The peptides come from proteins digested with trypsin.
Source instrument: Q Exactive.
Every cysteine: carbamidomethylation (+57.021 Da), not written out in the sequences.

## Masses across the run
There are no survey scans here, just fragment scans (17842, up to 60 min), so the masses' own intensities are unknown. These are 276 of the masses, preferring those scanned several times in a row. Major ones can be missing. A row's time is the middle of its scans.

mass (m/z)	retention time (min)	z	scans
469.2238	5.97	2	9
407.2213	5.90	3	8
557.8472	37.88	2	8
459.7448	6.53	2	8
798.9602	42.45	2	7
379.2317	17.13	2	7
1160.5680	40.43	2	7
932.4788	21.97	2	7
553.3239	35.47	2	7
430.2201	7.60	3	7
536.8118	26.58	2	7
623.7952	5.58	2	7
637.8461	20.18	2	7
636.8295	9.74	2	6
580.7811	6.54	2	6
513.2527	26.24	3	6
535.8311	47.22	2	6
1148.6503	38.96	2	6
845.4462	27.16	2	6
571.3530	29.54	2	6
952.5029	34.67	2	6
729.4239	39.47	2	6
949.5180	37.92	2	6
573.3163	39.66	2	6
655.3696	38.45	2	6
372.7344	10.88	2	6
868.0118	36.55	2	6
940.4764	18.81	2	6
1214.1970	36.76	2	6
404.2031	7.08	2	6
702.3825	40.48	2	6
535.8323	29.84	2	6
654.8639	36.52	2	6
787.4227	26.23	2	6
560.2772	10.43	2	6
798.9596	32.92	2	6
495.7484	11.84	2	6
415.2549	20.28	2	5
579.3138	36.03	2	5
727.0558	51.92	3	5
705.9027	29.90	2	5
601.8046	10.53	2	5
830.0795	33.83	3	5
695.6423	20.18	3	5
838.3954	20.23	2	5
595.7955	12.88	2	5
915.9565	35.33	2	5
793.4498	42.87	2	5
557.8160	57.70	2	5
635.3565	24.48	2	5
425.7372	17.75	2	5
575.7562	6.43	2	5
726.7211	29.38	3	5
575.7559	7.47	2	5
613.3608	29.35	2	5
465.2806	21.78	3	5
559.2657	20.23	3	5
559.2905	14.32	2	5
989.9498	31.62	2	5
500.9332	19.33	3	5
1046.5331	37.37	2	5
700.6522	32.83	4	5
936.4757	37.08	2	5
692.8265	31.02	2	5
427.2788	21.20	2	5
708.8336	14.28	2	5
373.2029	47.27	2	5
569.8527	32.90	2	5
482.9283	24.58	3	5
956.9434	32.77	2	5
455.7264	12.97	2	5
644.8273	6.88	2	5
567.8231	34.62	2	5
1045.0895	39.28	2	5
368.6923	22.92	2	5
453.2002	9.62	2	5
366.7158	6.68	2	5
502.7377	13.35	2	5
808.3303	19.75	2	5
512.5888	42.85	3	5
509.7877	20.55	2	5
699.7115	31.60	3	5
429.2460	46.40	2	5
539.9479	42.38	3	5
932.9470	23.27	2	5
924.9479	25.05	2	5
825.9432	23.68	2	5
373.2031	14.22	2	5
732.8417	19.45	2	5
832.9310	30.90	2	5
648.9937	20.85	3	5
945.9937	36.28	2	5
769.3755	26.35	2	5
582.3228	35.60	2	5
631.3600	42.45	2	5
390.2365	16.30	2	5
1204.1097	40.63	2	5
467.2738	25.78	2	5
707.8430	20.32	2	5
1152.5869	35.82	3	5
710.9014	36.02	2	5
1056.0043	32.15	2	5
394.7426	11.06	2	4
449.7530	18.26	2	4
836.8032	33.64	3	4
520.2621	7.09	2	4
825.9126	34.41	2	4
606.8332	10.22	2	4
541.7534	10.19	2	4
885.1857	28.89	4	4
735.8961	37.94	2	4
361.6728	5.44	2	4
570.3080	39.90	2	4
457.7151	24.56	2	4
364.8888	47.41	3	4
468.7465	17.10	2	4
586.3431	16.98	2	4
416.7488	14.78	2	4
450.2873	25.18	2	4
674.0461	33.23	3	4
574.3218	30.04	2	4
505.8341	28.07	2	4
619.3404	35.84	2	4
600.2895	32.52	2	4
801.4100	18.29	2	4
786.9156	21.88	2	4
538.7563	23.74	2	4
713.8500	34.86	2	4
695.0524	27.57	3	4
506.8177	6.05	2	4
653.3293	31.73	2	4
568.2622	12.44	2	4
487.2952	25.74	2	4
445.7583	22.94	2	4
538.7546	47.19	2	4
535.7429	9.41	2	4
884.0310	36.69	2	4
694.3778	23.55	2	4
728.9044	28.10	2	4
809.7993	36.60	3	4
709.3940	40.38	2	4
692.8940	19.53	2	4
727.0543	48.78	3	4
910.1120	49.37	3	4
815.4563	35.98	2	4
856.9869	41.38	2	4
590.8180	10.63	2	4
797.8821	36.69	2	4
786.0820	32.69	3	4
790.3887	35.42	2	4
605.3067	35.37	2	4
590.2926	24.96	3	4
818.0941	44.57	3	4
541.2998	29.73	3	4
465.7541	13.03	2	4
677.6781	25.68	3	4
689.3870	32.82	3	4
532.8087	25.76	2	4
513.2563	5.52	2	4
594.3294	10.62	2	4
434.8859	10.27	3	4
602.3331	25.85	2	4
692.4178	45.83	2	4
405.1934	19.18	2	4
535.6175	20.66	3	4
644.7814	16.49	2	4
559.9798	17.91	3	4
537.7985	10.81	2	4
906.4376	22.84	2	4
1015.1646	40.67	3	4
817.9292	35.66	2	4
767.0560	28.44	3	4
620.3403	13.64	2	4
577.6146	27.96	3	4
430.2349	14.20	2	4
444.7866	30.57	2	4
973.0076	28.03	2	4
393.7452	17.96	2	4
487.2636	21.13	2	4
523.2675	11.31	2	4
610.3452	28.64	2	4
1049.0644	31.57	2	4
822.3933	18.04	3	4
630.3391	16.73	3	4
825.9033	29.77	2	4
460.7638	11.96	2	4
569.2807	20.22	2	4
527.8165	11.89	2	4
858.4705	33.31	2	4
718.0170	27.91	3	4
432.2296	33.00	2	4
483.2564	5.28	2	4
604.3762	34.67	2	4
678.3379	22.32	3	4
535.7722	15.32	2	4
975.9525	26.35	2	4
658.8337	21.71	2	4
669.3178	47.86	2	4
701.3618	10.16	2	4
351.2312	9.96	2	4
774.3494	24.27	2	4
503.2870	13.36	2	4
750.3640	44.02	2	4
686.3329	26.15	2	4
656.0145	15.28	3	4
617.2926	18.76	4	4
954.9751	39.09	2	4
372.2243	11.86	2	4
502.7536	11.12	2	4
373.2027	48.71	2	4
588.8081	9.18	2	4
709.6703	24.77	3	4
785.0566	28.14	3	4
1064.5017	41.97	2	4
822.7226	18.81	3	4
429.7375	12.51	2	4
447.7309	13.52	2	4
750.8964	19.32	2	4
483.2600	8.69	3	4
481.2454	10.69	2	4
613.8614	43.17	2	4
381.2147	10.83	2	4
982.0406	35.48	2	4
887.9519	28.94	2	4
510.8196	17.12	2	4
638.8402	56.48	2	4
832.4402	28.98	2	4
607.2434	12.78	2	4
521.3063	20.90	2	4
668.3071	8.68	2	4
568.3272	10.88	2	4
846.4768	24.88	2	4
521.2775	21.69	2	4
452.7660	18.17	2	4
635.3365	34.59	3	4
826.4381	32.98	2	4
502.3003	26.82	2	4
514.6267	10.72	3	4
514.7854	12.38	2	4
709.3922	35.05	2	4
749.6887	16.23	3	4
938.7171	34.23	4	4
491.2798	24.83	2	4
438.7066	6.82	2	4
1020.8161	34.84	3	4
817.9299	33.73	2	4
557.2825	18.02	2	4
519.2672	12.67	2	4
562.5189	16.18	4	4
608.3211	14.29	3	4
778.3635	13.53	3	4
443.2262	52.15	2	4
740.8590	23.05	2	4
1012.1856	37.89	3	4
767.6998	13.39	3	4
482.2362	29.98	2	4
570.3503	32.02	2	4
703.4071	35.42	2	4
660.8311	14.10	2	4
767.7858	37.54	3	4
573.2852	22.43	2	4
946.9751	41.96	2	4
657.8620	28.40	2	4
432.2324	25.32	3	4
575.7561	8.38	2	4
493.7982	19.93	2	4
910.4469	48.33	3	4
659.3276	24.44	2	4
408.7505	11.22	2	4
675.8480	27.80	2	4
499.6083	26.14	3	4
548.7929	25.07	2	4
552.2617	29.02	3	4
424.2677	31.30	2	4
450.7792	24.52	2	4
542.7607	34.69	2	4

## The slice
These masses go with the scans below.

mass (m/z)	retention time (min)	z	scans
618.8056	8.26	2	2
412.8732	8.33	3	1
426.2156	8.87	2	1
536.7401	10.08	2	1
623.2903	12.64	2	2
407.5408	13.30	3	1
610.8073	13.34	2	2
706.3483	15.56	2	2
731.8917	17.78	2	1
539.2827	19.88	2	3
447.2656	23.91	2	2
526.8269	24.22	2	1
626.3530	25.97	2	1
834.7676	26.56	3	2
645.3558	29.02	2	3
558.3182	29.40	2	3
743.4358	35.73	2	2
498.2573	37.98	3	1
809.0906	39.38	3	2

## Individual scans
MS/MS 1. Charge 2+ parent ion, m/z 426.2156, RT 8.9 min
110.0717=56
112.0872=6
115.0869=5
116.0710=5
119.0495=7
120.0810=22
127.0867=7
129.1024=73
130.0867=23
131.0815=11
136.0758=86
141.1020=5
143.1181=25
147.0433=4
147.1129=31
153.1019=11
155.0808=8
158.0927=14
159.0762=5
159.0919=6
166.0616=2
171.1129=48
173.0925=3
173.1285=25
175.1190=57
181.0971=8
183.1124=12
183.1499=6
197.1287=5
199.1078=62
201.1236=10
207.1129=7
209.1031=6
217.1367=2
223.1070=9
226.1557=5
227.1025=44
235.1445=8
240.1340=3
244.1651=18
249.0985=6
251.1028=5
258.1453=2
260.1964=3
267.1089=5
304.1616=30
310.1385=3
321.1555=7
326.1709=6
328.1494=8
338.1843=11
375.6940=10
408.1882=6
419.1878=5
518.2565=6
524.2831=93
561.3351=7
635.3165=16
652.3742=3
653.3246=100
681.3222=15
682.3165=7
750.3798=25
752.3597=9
Ions assigned: 112.0872 imm R-NH3; 136.0758 imm Y; 143.1181 a2+; 153.1019 b2-H2O+; 158.0927 y1-NH3+; 171.1129 b2+; 175.1190 y1+; 304.1616 y2+; 419.1878 y3+; 518.2565 y4+; 681.3222 y5+; 752.3597 y6+
Peptide call: VAYVDER 95%

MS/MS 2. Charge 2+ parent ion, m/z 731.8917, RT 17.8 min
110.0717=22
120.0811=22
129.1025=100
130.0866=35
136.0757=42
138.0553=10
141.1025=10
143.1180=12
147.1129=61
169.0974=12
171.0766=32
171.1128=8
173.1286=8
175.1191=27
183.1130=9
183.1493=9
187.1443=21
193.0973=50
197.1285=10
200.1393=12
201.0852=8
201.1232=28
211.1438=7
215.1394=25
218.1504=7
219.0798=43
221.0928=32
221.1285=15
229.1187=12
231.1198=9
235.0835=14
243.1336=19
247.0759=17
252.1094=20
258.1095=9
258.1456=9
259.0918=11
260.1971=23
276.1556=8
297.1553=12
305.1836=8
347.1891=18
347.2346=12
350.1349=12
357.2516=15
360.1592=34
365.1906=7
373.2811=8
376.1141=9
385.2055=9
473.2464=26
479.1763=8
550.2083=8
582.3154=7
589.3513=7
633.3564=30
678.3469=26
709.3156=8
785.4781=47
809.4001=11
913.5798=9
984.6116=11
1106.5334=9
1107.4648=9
Ions assigned: 129.1025 y1-H2O+; 130.0866 y1-NH3+; 136.0757 imm Y; 147.1129 y1+; 193.0973 a2+; 221.0928 b2+; 260.1971 y2+; 347.2346 y3+; 350.1349 b3+; 479.1763 b4+; 550.2083 b5+; 589.3513 y5+; 785.4781 y7+; 913.5798 y8+; 984.6116 y9+
Peptide call: GYEEAKPVIESLK 99%

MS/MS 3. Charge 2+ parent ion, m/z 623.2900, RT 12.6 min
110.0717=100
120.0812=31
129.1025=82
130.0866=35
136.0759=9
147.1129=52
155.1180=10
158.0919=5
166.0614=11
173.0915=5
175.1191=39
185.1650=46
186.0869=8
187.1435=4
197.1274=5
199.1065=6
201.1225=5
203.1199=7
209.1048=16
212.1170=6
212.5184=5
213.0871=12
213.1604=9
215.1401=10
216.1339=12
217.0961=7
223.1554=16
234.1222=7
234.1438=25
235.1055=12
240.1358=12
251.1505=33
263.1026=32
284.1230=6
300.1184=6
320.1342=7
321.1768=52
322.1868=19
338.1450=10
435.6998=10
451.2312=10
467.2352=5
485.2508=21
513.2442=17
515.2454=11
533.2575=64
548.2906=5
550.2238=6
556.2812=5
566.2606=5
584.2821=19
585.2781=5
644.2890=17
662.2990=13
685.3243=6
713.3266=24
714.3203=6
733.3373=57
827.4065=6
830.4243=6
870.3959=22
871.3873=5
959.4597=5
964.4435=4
Ions assigned: 110.0717 imm H; 120.0812 imm F; 129.1025 y1-H2O+; 130.0866 y1-NH3+; 147.1129 y1+; 209.1048 internal HA; 213.0871 internal PD; 216.1339 y2-H2O+; 223.1554 internal LH-CO; 234.1438 y2+; 235.1055 a2+; 251.1505 internal LH; 263.1026 b2+; 300.1184 internal PDS; 320.1342 internal HAE-H2O; 321.1768 y3+; 322.1868 internal LHA; 338.1450 internal HAE; 435.6998 y8++; 451.2312 internal LHAE; 485.2508 a4+; 513.2442 b4+; 515.2454 y5-H2O+; 533.2575 y5+; 584.2821 b5+; 644.2890 y6-H2O+; 662.2990 y6+; 713.3266 b6+; 733.3373 y7+; 870.3959 y8+
Peptide call: FDLHAEPDSSK 99%

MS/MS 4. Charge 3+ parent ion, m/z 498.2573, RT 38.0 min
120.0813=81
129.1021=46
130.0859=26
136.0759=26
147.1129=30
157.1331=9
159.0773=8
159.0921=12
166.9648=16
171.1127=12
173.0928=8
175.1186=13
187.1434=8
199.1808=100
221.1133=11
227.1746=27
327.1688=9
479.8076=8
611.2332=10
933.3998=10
Ions assigned: no assignments
Peptide call: no reliable match

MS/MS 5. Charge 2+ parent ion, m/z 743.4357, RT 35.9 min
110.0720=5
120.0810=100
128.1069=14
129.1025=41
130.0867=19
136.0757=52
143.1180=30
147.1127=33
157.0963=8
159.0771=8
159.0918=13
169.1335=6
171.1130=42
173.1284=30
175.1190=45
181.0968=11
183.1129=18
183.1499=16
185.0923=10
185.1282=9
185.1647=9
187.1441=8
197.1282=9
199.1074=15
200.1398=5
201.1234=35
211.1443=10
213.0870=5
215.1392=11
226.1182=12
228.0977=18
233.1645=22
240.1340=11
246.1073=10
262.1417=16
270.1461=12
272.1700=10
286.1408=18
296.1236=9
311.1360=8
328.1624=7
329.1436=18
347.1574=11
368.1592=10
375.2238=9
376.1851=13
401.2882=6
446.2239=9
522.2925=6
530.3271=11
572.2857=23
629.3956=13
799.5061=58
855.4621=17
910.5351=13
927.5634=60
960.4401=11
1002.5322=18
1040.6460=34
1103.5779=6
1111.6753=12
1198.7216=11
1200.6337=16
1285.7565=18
Ions assigned: 173.1284 a2+; 175.1190 y1+; 183.1129 b2-H2O+; 201.1234 b2+; 228.0977 internal SSA-H2O; 246.1073 internal SSA; 270.1461 b3-H2O+; 347.1574 internal TSSA; 401.2882 y3+; 446.2239 b5+; 530.3271 y4+; 629.3956 y5+; 799.5061 y7+; 910.5351 y8-NH3+; 927.5634 y8+; 1040.6460 y9+; 1111.6753 y10+; 1198.7216 y11+; 1285.7565 y12+
Peptide call: VTSSAIQGLVELIR 99%
Likely also present: VADPTFLGYFIDK (2+, m/z 743.38): 147.1127 y1+; 171.1130 b2+; 262.1417 y2+; 286.1408 b3+; 375.2238 y3+; 522.2925 y4+; 855.4621 y7+; 1002.5322 y8+; 1103.5779 y9+; 1200.6337 y10+

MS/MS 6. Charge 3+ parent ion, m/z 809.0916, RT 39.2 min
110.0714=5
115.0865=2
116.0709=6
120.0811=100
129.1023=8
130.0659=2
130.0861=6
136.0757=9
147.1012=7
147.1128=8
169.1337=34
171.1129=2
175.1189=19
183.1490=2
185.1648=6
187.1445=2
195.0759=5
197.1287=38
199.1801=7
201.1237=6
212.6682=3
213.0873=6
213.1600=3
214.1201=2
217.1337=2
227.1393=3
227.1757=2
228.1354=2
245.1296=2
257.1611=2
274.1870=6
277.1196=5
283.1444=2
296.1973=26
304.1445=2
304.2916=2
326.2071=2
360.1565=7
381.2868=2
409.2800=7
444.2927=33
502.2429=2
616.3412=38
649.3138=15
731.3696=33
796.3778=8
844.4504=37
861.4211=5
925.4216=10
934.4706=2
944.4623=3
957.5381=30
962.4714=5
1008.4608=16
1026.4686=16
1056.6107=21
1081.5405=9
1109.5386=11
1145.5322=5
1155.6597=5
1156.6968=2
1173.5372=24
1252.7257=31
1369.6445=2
Ions assigned: 120.0811 imm F; 169.1337 internal PV-CO; 171.1129 internal GI; 175.1189 y1+; 185.1648 internal VL-CO; 197.1287 internal PV; 199.1801 internal LI-CO; 213.1600 internal VL; 217.1337 internal FP-CO; 227.1757 internal LI; 245.1296 internal FP; 257.1611 y2-NH3+; 274.1870 y2+; 277.1196 internal FE; 296.1973 internal PVV; 304.1445 b2+; 409.2800 internal PVVL; 444.2927 y4+; 502.2429 b4+; 616.3412 y6+; 649.3138 b5+; 731.3696 y7+; 796.3778 b6+; 844.4504 y8+; 861.4211 b7-CH4SO+; 925.4216 b7+; 957.5381 y9+; 962.4714 b8-CH4SO+; 1008.4608 b8-H2O+; 1026.4686 b8+; 1056.6107 y10+; 1109.5386 b9-CH4SO+; 1155.6597 y11+; 1173.5372 b9+; 1252.7257 y12+; 1369.6445 b11+
Peptide call: RM(ox)PTFFETFPVVLIDGDGIVR 99%

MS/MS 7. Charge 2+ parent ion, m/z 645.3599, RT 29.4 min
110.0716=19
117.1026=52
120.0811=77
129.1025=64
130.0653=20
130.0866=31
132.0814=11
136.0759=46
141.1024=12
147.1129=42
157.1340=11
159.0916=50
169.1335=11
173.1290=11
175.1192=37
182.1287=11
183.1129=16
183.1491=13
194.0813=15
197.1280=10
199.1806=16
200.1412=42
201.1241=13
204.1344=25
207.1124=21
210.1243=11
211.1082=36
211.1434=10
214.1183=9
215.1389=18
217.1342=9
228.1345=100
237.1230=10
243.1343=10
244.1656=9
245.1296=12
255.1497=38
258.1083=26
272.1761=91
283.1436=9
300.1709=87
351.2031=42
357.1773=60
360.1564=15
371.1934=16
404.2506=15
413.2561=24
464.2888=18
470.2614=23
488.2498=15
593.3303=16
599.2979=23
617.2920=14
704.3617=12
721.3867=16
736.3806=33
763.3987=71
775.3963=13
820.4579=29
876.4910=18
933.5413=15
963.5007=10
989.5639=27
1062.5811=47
Ions assigned: 120.0811 imm F; 129.1025 y1-H2O+; 130.0866 y1-NH3+; 147.1129 y1+; 200.1412 a2+; 204.1344 y2+; 210.1243 b2-H2O+; 211.1082 b2-NH3+; 228.1345 b2+; 351.2031 y3+; 357.1773 b3+; 371.1934 internal QEI; 464.2888 y4+; 470.2614 b4+; 593.3303 y5+; 704.3617 y6-NH3+; 721.3867 y6+; 820.4579 y7+; 933.5413 y8+; 1062.5811 y9+
Peptide call: VQEIVQEIFGK 99%

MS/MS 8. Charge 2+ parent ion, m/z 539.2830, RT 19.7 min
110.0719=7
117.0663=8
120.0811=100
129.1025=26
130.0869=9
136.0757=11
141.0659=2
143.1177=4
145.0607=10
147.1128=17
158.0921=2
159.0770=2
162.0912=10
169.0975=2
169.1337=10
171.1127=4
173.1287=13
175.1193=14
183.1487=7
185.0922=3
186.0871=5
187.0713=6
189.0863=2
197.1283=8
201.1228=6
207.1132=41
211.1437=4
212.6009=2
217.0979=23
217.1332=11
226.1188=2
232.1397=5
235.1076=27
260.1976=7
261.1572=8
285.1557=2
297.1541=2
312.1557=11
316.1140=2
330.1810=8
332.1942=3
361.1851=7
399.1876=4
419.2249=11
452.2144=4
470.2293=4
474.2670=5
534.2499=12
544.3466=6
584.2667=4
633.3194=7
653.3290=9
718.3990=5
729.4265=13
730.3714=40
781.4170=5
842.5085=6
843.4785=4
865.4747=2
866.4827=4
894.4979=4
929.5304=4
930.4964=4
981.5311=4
Ions assigned: 120.0811 imm F; 129.1025 y1-H2O+; 130.0869 y1-NH3+; 147.1128 y1+; 185.0922 b2+; 261.1572 y2+; 330.1810 y3-H2O+; 419.2249 y4+; 534.2499 y5+; 633.3194 y6+; 730.3714 b7+
Peptide call: SPLFVDASNK 85%

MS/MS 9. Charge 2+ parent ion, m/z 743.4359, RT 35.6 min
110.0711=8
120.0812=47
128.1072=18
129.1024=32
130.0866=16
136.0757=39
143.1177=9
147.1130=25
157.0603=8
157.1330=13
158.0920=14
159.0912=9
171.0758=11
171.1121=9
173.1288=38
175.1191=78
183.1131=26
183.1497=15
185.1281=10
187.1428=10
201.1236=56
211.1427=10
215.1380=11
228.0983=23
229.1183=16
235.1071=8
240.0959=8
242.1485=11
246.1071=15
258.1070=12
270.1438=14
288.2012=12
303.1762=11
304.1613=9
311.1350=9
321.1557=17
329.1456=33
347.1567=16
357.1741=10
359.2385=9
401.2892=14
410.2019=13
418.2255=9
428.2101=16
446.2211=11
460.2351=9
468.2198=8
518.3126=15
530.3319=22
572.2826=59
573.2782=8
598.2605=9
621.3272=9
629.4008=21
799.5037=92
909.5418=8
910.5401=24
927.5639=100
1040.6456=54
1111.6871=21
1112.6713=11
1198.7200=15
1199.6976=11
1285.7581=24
Same precursor as scan 5 and at about the same time. Recurring here: that scan's y4+, y5+, y7+, y8+, y9+, y10+, y11+ and y12+.
Ions assigned: 143.1177 internal GL-CO; 157.1330 internal AI-CO; 158.0920 y1-NH3+; 171.1121 internal GL; 173.1288 a2+; 175.1191 y1+; 183.1131 b2-H2O+; 185.1281 internal AI; 201.1236 b2+; 228.0983 internal SSA-H2O; 229.1183 internal VE; 242.1485 internal IQ; 246.1071 internal SSA; 270.1438 b3-H2O+; 288.2012 y2+; 347.1567 internal TSSA; 357.1741 b4-H2O+; 401.2892 y3+; 428.2101 b5-H2O+; 446.2211 b5+; 530.3319 y4+; 629.4008 y5+; 799.5037 y7+; 909.5418 y8-H2O+; 910.5401 y8-NH3+; 927.5639 y8+; 1040.6456 y9+; 1111.6871 y10+; 1198.7200 y11+; 1285.7581 y12+
Peptide call: VTSSAIQGLVELIR 99%

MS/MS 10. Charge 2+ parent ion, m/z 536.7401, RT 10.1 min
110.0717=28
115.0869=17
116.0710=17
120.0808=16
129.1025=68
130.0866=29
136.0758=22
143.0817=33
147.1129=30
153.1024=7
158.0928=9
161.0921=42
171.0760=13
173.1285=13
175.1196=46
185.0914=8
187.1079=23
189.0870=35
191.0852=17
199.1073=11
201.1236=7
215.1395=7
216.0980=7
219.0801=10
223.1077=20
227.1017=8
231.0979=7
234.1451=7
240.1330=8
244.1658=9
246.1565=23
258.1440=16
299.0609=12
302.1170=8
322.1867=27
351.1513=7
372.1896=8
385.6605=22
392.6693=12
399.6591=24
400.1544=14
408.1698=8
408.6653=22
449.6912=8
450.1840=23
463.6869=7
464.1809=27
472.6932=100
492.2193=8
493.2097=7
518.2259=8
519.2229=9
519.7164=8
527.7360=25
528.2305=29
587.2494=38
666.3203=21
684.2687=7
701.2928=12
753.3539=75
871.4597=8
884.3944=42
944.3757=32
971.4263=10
Ions assigned: 120.0808 imm F; 158.0928 y1-NH3+; 161.0921 a2+; 171.0760 b2-H2O+; 175.1196 y1+; 189.0870 b2+; 302.1170 b3-H2O+; 322.1867 y2+; 527.7360 precursor-H2O++; 528.2305 precursor-NH3++; 666.3203 y5+; 753.3539 y6+; 884.3944 y7+; 971.4263 y8+
Peptide call: TSMSQSEFR 99%

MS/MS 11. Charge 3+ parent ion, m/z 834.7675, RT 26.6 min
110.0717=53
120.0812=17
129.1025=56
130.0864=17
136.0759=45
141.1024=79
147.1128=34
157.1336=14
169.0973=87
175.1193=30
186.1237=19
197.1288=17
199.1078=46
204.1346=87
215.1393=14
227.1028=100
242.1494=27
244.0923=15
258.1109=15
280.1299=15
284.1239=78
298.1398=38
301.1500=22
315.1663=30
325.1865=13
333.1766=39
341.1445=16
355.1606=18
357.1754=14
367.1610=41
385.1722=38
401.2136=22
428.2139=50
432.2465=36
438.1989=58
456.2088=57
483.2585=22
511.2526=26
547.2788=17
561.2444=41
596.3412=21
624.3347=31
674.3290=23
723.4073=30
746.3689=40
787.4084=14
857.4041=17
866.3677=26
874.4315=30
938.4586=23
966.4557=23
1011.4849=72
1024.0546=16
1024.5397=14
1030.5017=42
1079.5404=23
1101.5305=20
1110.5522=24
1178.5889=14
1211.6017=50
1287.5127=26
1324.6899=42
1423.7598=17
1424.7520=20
Ions assigned: no assignments
Peptide call: not identified

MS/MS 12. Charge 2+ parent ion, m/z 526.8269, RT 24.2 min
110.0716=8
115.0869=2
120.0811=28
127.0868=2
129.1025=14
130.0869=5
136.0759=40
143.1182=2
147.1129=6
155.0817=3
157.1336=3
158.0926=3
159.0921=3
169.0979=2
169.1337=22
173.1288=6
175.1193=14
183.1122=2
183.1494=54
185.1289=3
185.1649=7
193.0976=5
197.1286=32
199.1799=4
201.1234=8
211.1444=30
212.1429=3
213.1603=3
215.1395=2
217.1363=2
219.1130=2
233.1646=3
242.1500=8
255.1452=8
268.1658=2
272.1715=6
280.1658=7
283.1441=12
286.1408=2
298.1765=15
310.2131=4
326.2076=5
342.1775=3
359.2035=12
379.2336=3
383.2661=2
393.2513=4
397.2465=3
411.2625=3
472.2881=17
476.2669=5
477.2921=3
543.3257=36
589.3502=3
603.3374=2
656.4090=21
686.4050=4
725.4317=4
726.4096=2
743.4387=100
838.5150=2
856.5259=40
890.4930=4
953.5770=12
Ions assigned: 157.1336 internal LA-CO; 158.0926 y1-NH3+; 169.1337 a2+; 173.1288 internal LS-CO; 175.1193 y1+; 183.1122 internal LS-H2O; 183.1494 internal PL-CO; 185.1289 internal LA; 197.1286 b2+; 201.1234 internal LS; 211.1444 internal PL; 255.1452 y2-NH3+; 272.1715 y2+; 280.1658 internal PLS-H2O; 298.1765 internal PLS; 310.2131 b3+; 342.1775 y3-NH3+; 359.2035 y3+; 379.2336 b4-H2O+; 397.2465 b4+; 411.2625 internal PLSL; 472.2881 y4+; 477.2921 y9++; 543.3257 y5+; 656.4090 y6+; 725.4317 y7-H2O+; 726.4096 y7-NH3+; 743.4387 y7+; 838.5150 y8-H2O+; 856.5259 y8+; 953.5770 y9+
Peptide call: VPLSLALSPR 99%

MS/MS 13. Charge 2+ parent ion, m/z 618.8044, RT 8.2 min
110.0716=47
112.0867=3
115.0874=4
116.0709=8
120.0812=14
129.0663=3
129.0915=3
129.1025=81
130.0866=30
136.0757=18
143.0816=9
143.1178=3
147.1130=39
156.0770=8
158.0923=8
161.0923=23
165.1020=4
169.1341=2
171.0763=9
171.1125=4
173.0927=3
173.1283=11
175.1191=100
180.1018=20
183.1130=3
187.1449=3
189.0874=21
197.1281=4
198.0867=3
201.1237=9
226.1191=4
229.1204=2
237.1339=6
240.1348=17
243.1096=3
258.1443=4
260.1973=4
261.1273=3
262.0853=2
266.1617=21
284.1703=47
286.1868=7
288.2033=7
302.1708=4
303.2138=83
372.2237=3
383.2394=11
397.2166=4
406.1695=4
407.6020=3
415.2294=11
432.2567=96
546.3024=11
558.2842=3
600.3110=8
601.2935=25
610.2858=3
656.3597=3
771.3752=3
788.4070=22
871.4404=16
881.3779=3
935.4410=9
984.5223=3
Ions assigned: 110.0716 imm H; 129.1025 y1-H2O+; 130.0866 y1-NH3+; 136.0757 imm Y; 147.1130 y1+; 161.0923 a2+; 171.0763 b2-H2O+; 189.0874 b2+; 266.1617 y2-H2O+; 284.1703 y2+; 302.1708 b3+; 383.2394 y3+; 406.1695 internal NQY; 546.3024 y4+; 610.2858 precursor-NH3++; 771.3752 y6-NH3+; 788.4070 y6+; 871.4404 y7-CH4SO+; 935.4410 y7+; 984.5223 y8-CH4SO+
Peptide call: TSLM(ox)NQYVHK 99%

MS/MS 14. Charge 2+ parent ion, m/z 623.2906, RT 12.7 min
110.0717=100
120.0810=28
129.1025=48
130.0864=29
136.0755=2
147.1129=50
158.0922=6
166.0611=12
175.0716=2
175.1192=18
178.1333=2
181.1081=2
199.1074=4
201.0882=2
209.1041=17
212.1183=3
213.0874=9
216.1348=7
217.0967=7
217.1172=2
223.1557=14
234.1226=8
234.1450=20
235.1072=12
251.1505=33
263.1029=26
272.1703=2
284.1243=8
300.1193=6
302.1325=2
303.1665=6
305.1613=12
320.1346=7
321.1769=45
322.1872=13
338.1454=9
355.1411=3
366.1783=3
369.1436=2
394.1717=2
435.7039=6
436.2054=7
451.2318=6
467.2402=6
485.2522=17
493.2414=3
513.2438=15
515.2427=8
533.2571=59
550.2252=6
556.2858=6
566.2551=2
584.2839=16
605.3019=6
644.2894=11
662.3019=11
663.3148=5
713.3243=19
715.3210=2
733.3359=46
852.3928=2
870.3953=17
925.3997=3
The same precursor as scan 3 and at about the same time. Shared peaks include scan 3's y1+, y2+, y3+, y5+, y6+, y7+, y8+ and y8++.
Ions assigned: 110.0717 imm H; 120.0810 imm F; 129.1025 y1-H2O+; 130.0864 y1-NH3+; 147.1129 y1+; 175.0716 internal SS; 181.1081 internal HA-CO; 201.0882 internal AE; 209.1041 internal HA; 213.0874 internal PD; 216.1348 y2-H2O+; 217.1172 y2-NH3+; 223.1557 internal LH-CO; 234.1450 y2+; 235.1072 a2+; 251.1505 internal LH; 263.1029 b2+; 300.1193 internal PDS; 303.1665 y3-H2O+; 320.1346 internal HAE-H2O; 321.1769 y3+; 322.1872 internal LHA; 338.1454 internal HAE; 366.1783 internal DLH; 435.7039 y8++; 436.2054 y4+; 451.2318 internal LHAE; 485.2522 a4+; 513.2438 b4+; 515.2427 y5-H2O+; 533.2571 y5+; 556.2858 a5+; 584.2839 b5+; 644.2894 y6-H2O+; 662.3019 y6+; 713.3243 b6+; 715.3210 y7-H2O+; 733.3359 y7+; 852.3928 y8-H2O+; 870.3953 y8+; 925.3997 b8+
Peptide call: FDLHAEPDSSK 99%

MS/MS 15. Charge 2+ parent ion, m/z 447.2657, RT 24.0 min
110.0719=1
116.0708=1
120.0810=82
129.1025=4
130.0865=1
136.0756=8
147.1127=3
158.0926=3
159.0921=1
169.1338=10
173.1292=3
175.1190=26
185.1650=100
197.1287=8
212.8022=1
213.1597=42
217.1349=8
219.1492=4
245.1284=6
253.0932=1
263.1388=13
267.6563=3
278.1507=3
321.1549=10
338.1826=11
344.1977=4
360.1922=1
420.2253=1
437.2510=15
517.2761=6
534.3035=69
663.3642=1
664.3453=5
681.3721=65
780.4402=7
Ions assigned: 120.0810 imm F; 136.0756 imm Y; 158.0926 y1-NH3+; 169.1338 internal PV-CO; 175.1190 y1+; 185.1650 a2+; 197.1287 internal PV; 213.1597 b2+; 217.1349 internal FP-CO; 245.1284 internal FP; 263.1388 internal VY; 267.6563 y4++; 321.1549 y2-NH3+; 338.1826 y2+; 344.1977 internal VFP; 360.1922 internal PVY; 420.2253 y3-NH3+; 437.2510 y3+; 517.2761 y4-NH3+; 534.3035 y4+; 664.3453 y5-NH3+; 681.3721 y5+; 780.4402 y6+
Peptide call: LVFPVYR 99%

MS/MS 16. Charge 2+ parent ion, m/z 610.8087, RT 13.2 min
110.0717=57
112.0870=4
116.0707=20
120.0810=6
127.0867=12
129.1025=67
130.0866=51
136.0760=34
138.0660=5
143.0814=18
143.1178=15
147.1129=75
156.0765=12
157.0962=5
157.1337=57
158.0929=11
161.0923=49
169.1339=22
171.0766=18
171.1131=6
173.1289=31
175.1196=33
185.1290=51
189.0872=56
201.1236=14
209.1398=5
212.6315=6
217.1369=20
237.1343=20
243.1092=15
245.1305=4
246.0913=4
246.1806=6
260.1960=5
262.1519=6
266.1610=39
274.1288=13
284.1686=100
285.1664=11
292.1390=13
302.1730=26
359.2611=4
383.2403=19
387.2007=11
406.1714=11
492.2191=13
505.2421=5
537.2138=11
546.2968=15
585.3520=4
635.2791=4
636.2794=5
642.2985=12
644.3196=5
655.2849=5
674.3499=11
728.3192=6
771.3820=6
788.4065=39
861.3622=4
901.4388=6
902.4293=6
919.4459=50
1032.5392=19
Relative to scan 13, the neutral mass is about 15.99 Da lighter. Recurring here: that scan's b2+, b3+, y1+, y2+, y3+, y4+ and y6+. Moved by the same mass: scan 13's y7+ to 919.4459.
Ions assigned: 110.0717 imm H; 129.1025 y1-H2O+; 130.0866 y1-NH3+; 136.0760 imm Y; 147.1129 y1+; 161.0923 a2+; 171.0766 b2-H2O+; 173.1289 internal SL-CO; 189.0872 b2+; 201.1236 internal SL; 209.1398 internal VH-CO; 217.1369 internal LM-CO; 237.1343 internal VH; 243.1092 internal NQ; 245.1305 internal LM; 246.0913 internal MN; 266.1610 y2-H2O+; 284.1686 y2+; 302.1730 b3+; 383.2403 y3+; 406.1714 internal NQY; 505.2421 internal NQYV; 537.2138 internal MNQY; 546.2968 y4+; 674.3499 y5+; 771.3820 y6-NH3+; 788.4065 y6+; 902.4293 y7-NH3+; 919.4459 y7+; 1032.5392 y8+
Peptide call: TSLMNQYVHK 99%

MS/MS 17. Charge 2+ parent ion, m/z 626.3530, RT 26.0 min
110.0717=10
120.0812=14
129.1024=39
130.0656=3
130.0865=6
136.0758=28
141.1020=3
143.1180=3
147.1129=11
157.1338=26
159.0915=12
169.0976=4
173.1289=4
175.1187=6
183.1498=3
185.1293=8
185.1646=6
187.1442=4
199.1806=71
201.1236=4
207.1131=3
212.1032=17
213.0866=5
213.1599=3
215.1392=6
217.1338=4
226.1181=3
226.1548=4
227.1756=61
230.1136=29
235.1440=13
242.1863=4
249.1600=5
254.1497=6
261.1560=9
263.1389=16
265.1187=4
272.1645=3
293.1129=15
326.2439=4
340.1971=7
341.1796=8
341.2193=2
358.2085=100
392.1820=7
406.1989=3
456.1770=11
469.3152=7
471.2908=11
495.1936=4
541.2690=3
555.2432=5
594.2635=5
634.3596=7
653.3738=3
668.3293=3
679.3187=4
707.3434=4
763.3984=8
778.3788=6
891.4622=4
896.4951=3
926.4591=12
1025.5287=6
Ions assigned: 129.1024 y1-H2O+; 130.0865 y1-NH3+; 136.0758 imm Y; 147.1129 y1+; 185.1646 internal LV-CO; 199.1806 a2+; 212.1032 internal PN; 213.1599 internal LV; 227.1756 b2+; 235.1440 internal VY-CO; 261.1560 y2+; 263.1389 internal VY; 265.1187 internal YE-CO; 293.1129 internal YE; 326.2439 b3+; 340.1971 y3-H2O+; 341.1796 y3-NH3+; 358.2085 y3+; 392.1820 internal VYE; 406.1989 internal EYL; 456.1770 internal YEY; 471.2908 y4+; 555.2432 internal VYEY; 634.3596 y5+; 763.3984 y6+; 926.4591 y7+; 1025.5287 y8+
Peptide call: LLVYEYLPNK 50%; else LLVYEYIPNK 50%
Mass alone cannot separate the I and L versions.

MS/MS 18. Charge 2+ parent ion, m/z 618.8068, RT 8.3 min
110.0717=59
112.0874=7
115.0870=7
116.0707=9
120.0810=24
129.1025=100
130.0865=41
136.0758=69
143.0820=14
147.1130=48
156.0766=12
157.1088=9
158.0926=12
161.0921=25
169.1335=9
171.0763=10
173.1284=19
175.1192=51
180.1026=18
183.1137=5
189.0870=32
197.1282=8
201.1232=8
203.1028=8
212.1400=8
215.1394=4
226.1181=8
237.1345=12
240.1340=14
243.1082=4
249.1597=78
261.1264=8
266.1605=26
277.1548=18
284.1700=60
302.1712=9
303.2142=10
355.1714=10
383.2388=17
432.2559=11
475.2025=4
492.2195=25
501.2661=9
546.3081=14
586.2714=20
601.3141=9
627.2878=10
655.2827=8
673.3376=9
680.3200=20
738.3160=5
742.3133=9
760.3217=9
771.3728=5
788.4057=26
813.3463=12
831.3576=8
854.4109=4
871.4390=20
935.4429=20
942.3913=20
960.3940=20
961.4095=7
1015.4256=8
Same precursor as scan 13 and at about the same time. The peaks in common include that scan's b2+, b3+, y1+, y2+, y3+, y4+, y6+ and y7+.
Ions assigned: 110.0717 imm H; 129.1025 y1-H2O+; 130.0865 y1-NH3+; 136.0758 imm Y; 147.1130 y1+; 161.0921 a2+; 171.0763 b2-H2O+; 189.0870 b2+; 266.1605 y2-H2O+; 284.1700 y2+; 302.1712 b3+; 383.2388 y3+; 546.3081 y4+; 771.3728 y6-NH3+; 788.4057 y6+; 871.4390 y7-CH4SO+; 935.4429 y7+
Peptide call: TSLM(ox)NQYVHK 99%

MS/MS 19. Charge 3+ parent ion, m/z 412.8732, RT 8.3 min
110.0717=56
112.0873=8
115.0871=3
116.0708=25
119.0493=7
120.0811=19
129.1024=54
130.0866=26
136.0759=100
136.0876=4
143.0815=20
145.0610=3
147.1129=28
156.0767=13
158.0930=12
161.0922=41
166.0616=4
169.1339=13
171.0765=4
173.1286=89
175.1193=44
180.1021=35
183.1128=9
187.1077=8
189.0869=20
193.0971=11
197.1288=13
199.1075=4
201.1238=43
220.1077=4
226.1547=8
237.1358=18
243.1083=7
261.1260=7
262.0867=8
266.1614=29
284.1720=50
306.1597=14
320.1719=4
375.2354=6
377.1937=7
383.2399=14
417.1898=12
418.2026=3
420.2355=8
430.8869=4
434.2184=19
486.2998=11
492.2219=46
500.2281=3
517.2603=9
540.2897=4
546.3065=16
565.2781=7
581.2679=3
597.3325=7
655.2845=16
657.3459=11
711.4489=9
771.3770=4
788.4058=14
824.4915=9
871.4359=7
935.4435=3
The same neutral mass as scan 18, in a different charge state and at about the same time. Recurring here: scan 18's b2+, y1+, y2+, y3+, y4+, y6+ and y7+.
Ions assigned: 110.0717 imm H; 129.1024 y1-H2O+; 130.0866 y1-NH3+; 136.0759 imm Y; 147.1129 y1+; 161.0922 a2+; 171.0765 b2-H2O+; 189.0869 b2+; 266.1614 y2-H2O+; 284.1720 y2+; 383.2399 y3+; 546.3065 y4+; 771.3770 y6-NH3+; 788.4058 y6+; 935.4435 y7+
Peptide call: TSLM(ox)NQYVHK 99%

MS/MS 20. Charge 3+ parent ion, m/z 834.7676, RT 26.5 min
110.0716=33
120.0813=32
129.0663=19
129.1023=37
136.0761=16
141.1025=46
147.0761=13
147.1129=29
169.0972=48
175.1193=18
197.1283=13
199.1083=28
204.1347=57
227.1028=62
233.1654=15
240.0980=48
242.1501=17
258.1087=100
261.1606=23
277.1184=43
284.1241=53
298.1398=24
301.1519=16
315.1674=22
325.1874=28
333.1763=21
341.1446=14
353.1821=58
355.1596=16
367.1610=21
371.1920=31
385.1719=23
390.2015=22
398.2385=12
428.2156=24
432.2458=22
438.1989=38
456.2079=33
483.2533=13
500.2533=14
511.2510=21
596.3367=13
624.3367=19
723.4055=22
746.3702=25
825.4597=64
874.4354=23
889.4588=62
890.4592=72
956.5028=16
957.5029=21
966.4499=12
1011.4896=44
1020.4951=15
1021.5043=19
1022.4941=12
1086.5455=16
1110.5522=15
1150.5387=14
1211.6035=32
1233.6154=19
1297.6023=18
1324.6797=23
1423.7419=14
Ions assigned: no assignments
Peptide call: unassigned

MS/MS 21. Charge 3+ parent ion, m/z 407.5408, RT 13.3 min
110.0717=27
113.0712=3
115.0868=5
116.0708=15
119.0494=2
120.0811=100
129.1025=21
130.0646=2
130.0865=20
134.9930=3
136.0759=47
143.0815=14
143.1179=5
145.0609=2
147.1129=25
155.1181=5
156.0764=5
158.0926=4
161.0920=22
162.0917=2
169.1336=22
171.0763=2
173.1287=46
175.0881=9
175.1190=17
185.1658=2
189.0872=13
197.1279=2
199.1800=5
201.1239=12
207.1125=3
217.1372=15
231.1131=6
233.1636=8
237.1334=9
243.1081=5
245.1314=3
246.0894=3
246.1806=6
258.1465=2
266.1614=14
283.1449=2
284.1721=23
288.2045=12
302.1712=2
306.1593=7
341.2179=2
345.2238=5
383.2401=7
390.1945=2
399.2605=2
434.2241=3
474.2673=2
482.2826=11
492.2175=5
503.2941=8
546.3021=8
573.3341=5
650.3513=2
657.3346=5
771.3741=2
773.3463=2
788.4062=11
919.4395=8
The same neutral mass as scan 16, at another charge and at about the same time. Shared peaks include that scan's b2+, b3+, y1+, y2+, y3+, y4+, y6+ and y7+.
Ions assigned: 110.0717 imm H; 129.1025 y1-H2O+; 130.0865 y1-NH3+; 136.0759 imm Y; 147.1129 y1+; 161.0920 a2+; 171.0763 b2-H2O+; 189.0872 b2+; 266.1614 y2-H2O+; 284.1721 y2+; 302.1712 b3+; 383.2401 y3+; 546.3021 y4+; 657.3346 y5-NH3+; 771.3741 y6-NH3+; 788.4062 y6+; 919.4395 y7+
Peptide call: TSLMNQYVHK 99%

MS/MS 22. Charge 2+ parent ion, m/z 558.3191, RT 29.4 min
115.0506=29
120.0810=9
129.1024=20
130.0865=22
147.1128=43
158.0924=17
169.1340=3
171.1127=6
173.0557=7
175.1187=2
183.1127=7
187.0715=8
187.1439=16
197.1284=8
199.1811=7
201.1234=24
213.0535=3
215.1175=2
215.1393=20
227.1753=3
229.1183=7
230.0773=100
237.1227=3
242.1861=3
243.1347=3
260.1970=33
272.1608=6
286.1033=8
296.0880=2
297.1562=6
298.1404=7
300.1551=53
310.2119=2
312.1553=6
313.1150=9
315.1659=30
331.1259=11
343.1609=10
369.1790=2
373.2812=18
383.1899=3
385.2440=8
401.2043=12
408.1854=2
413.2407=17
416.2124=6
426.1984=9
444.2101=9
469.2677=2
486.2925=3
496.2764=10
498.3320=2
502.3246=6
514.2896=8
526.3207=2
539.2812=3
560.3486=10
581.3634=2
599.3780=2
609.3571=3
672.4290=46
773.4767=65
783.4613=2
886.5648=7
Ions assigned: no assignments
Peptide call: unknown

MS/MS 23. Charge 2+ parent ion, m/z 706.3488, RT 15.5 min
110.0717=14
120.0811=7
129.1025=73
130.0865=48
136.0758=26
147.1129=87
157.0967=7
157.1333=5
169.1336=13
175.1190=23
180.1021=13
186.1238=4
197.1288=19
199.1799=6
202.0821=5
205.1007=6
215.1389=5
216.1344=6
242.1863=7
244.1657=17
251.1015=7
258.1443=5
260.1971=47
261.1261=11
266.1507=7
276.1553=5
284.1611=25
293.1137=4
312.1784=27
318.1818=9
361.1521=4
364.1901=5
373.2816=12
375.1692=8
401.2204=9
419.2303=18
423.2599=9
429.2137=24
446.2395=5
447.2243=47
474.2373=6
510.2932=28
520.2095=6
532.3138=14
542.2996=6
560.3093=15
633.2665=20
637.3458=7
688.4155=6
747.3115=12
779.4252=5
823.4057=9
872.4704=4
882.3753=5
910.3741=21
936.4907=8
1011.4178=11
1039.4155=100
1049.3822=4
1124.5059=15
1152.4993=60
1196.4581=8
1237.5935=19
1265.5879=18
Ions assigned: 129.1025 y1-H2O+; 130.0865 y1-NH3+; 136.0758 imm Y; 147.1129 y1+; 242.1863 y2-H2O+; 260.1971 y2+; 293.1137 internal YE; 373.2816 y3+; 520.2095 b9++; 633.2665 b5+; 747.3115 b7+; 779.4252 y7+; 882.3753 a8+; 910.3741 b8+; 1011.4178 a9+; 1039.4155 b9+; 1124.5059 a10+; 1152.4993 b10+; 1237.5935 a11+; 1265.5879 b11+
Peptide call: SMREEGGYEIIK 99%

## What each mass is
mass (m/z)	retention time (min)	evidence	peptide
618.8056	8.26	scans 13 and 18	TSLM(ox)NQYVHK
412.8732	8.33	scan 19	TSLM(ox)NQYVHK
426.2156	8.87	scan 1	VAYVDER
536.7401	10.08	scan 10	TSMSQSEFR
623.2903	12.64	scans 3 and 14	FDLHAEPDSSK
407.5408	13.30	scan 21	TSLMNQYVHK
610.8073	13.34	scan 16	TSLMNQYVHK
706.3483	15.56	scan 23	SMREEGGYEIIK
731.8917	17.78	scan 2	GYEEAKPVIESLK
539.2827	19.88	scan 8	SPLFVDASNK
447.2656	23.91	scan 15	LVFPVYR
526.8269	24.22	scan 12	VPLSLALSPR
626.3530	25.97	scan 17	LLVYEYLPNK (I or L uncertain)
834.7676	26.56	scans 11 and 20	unlabelled
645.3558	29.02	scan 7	VQEIVQEIFGK
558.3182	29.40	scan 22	unlabelled
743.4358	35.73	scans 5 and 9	VTSSAIQGLVELIR
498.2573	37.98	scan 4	unlabelled
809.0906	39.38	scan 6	RM(ox)PTFFETFPVVLIDGDGIVR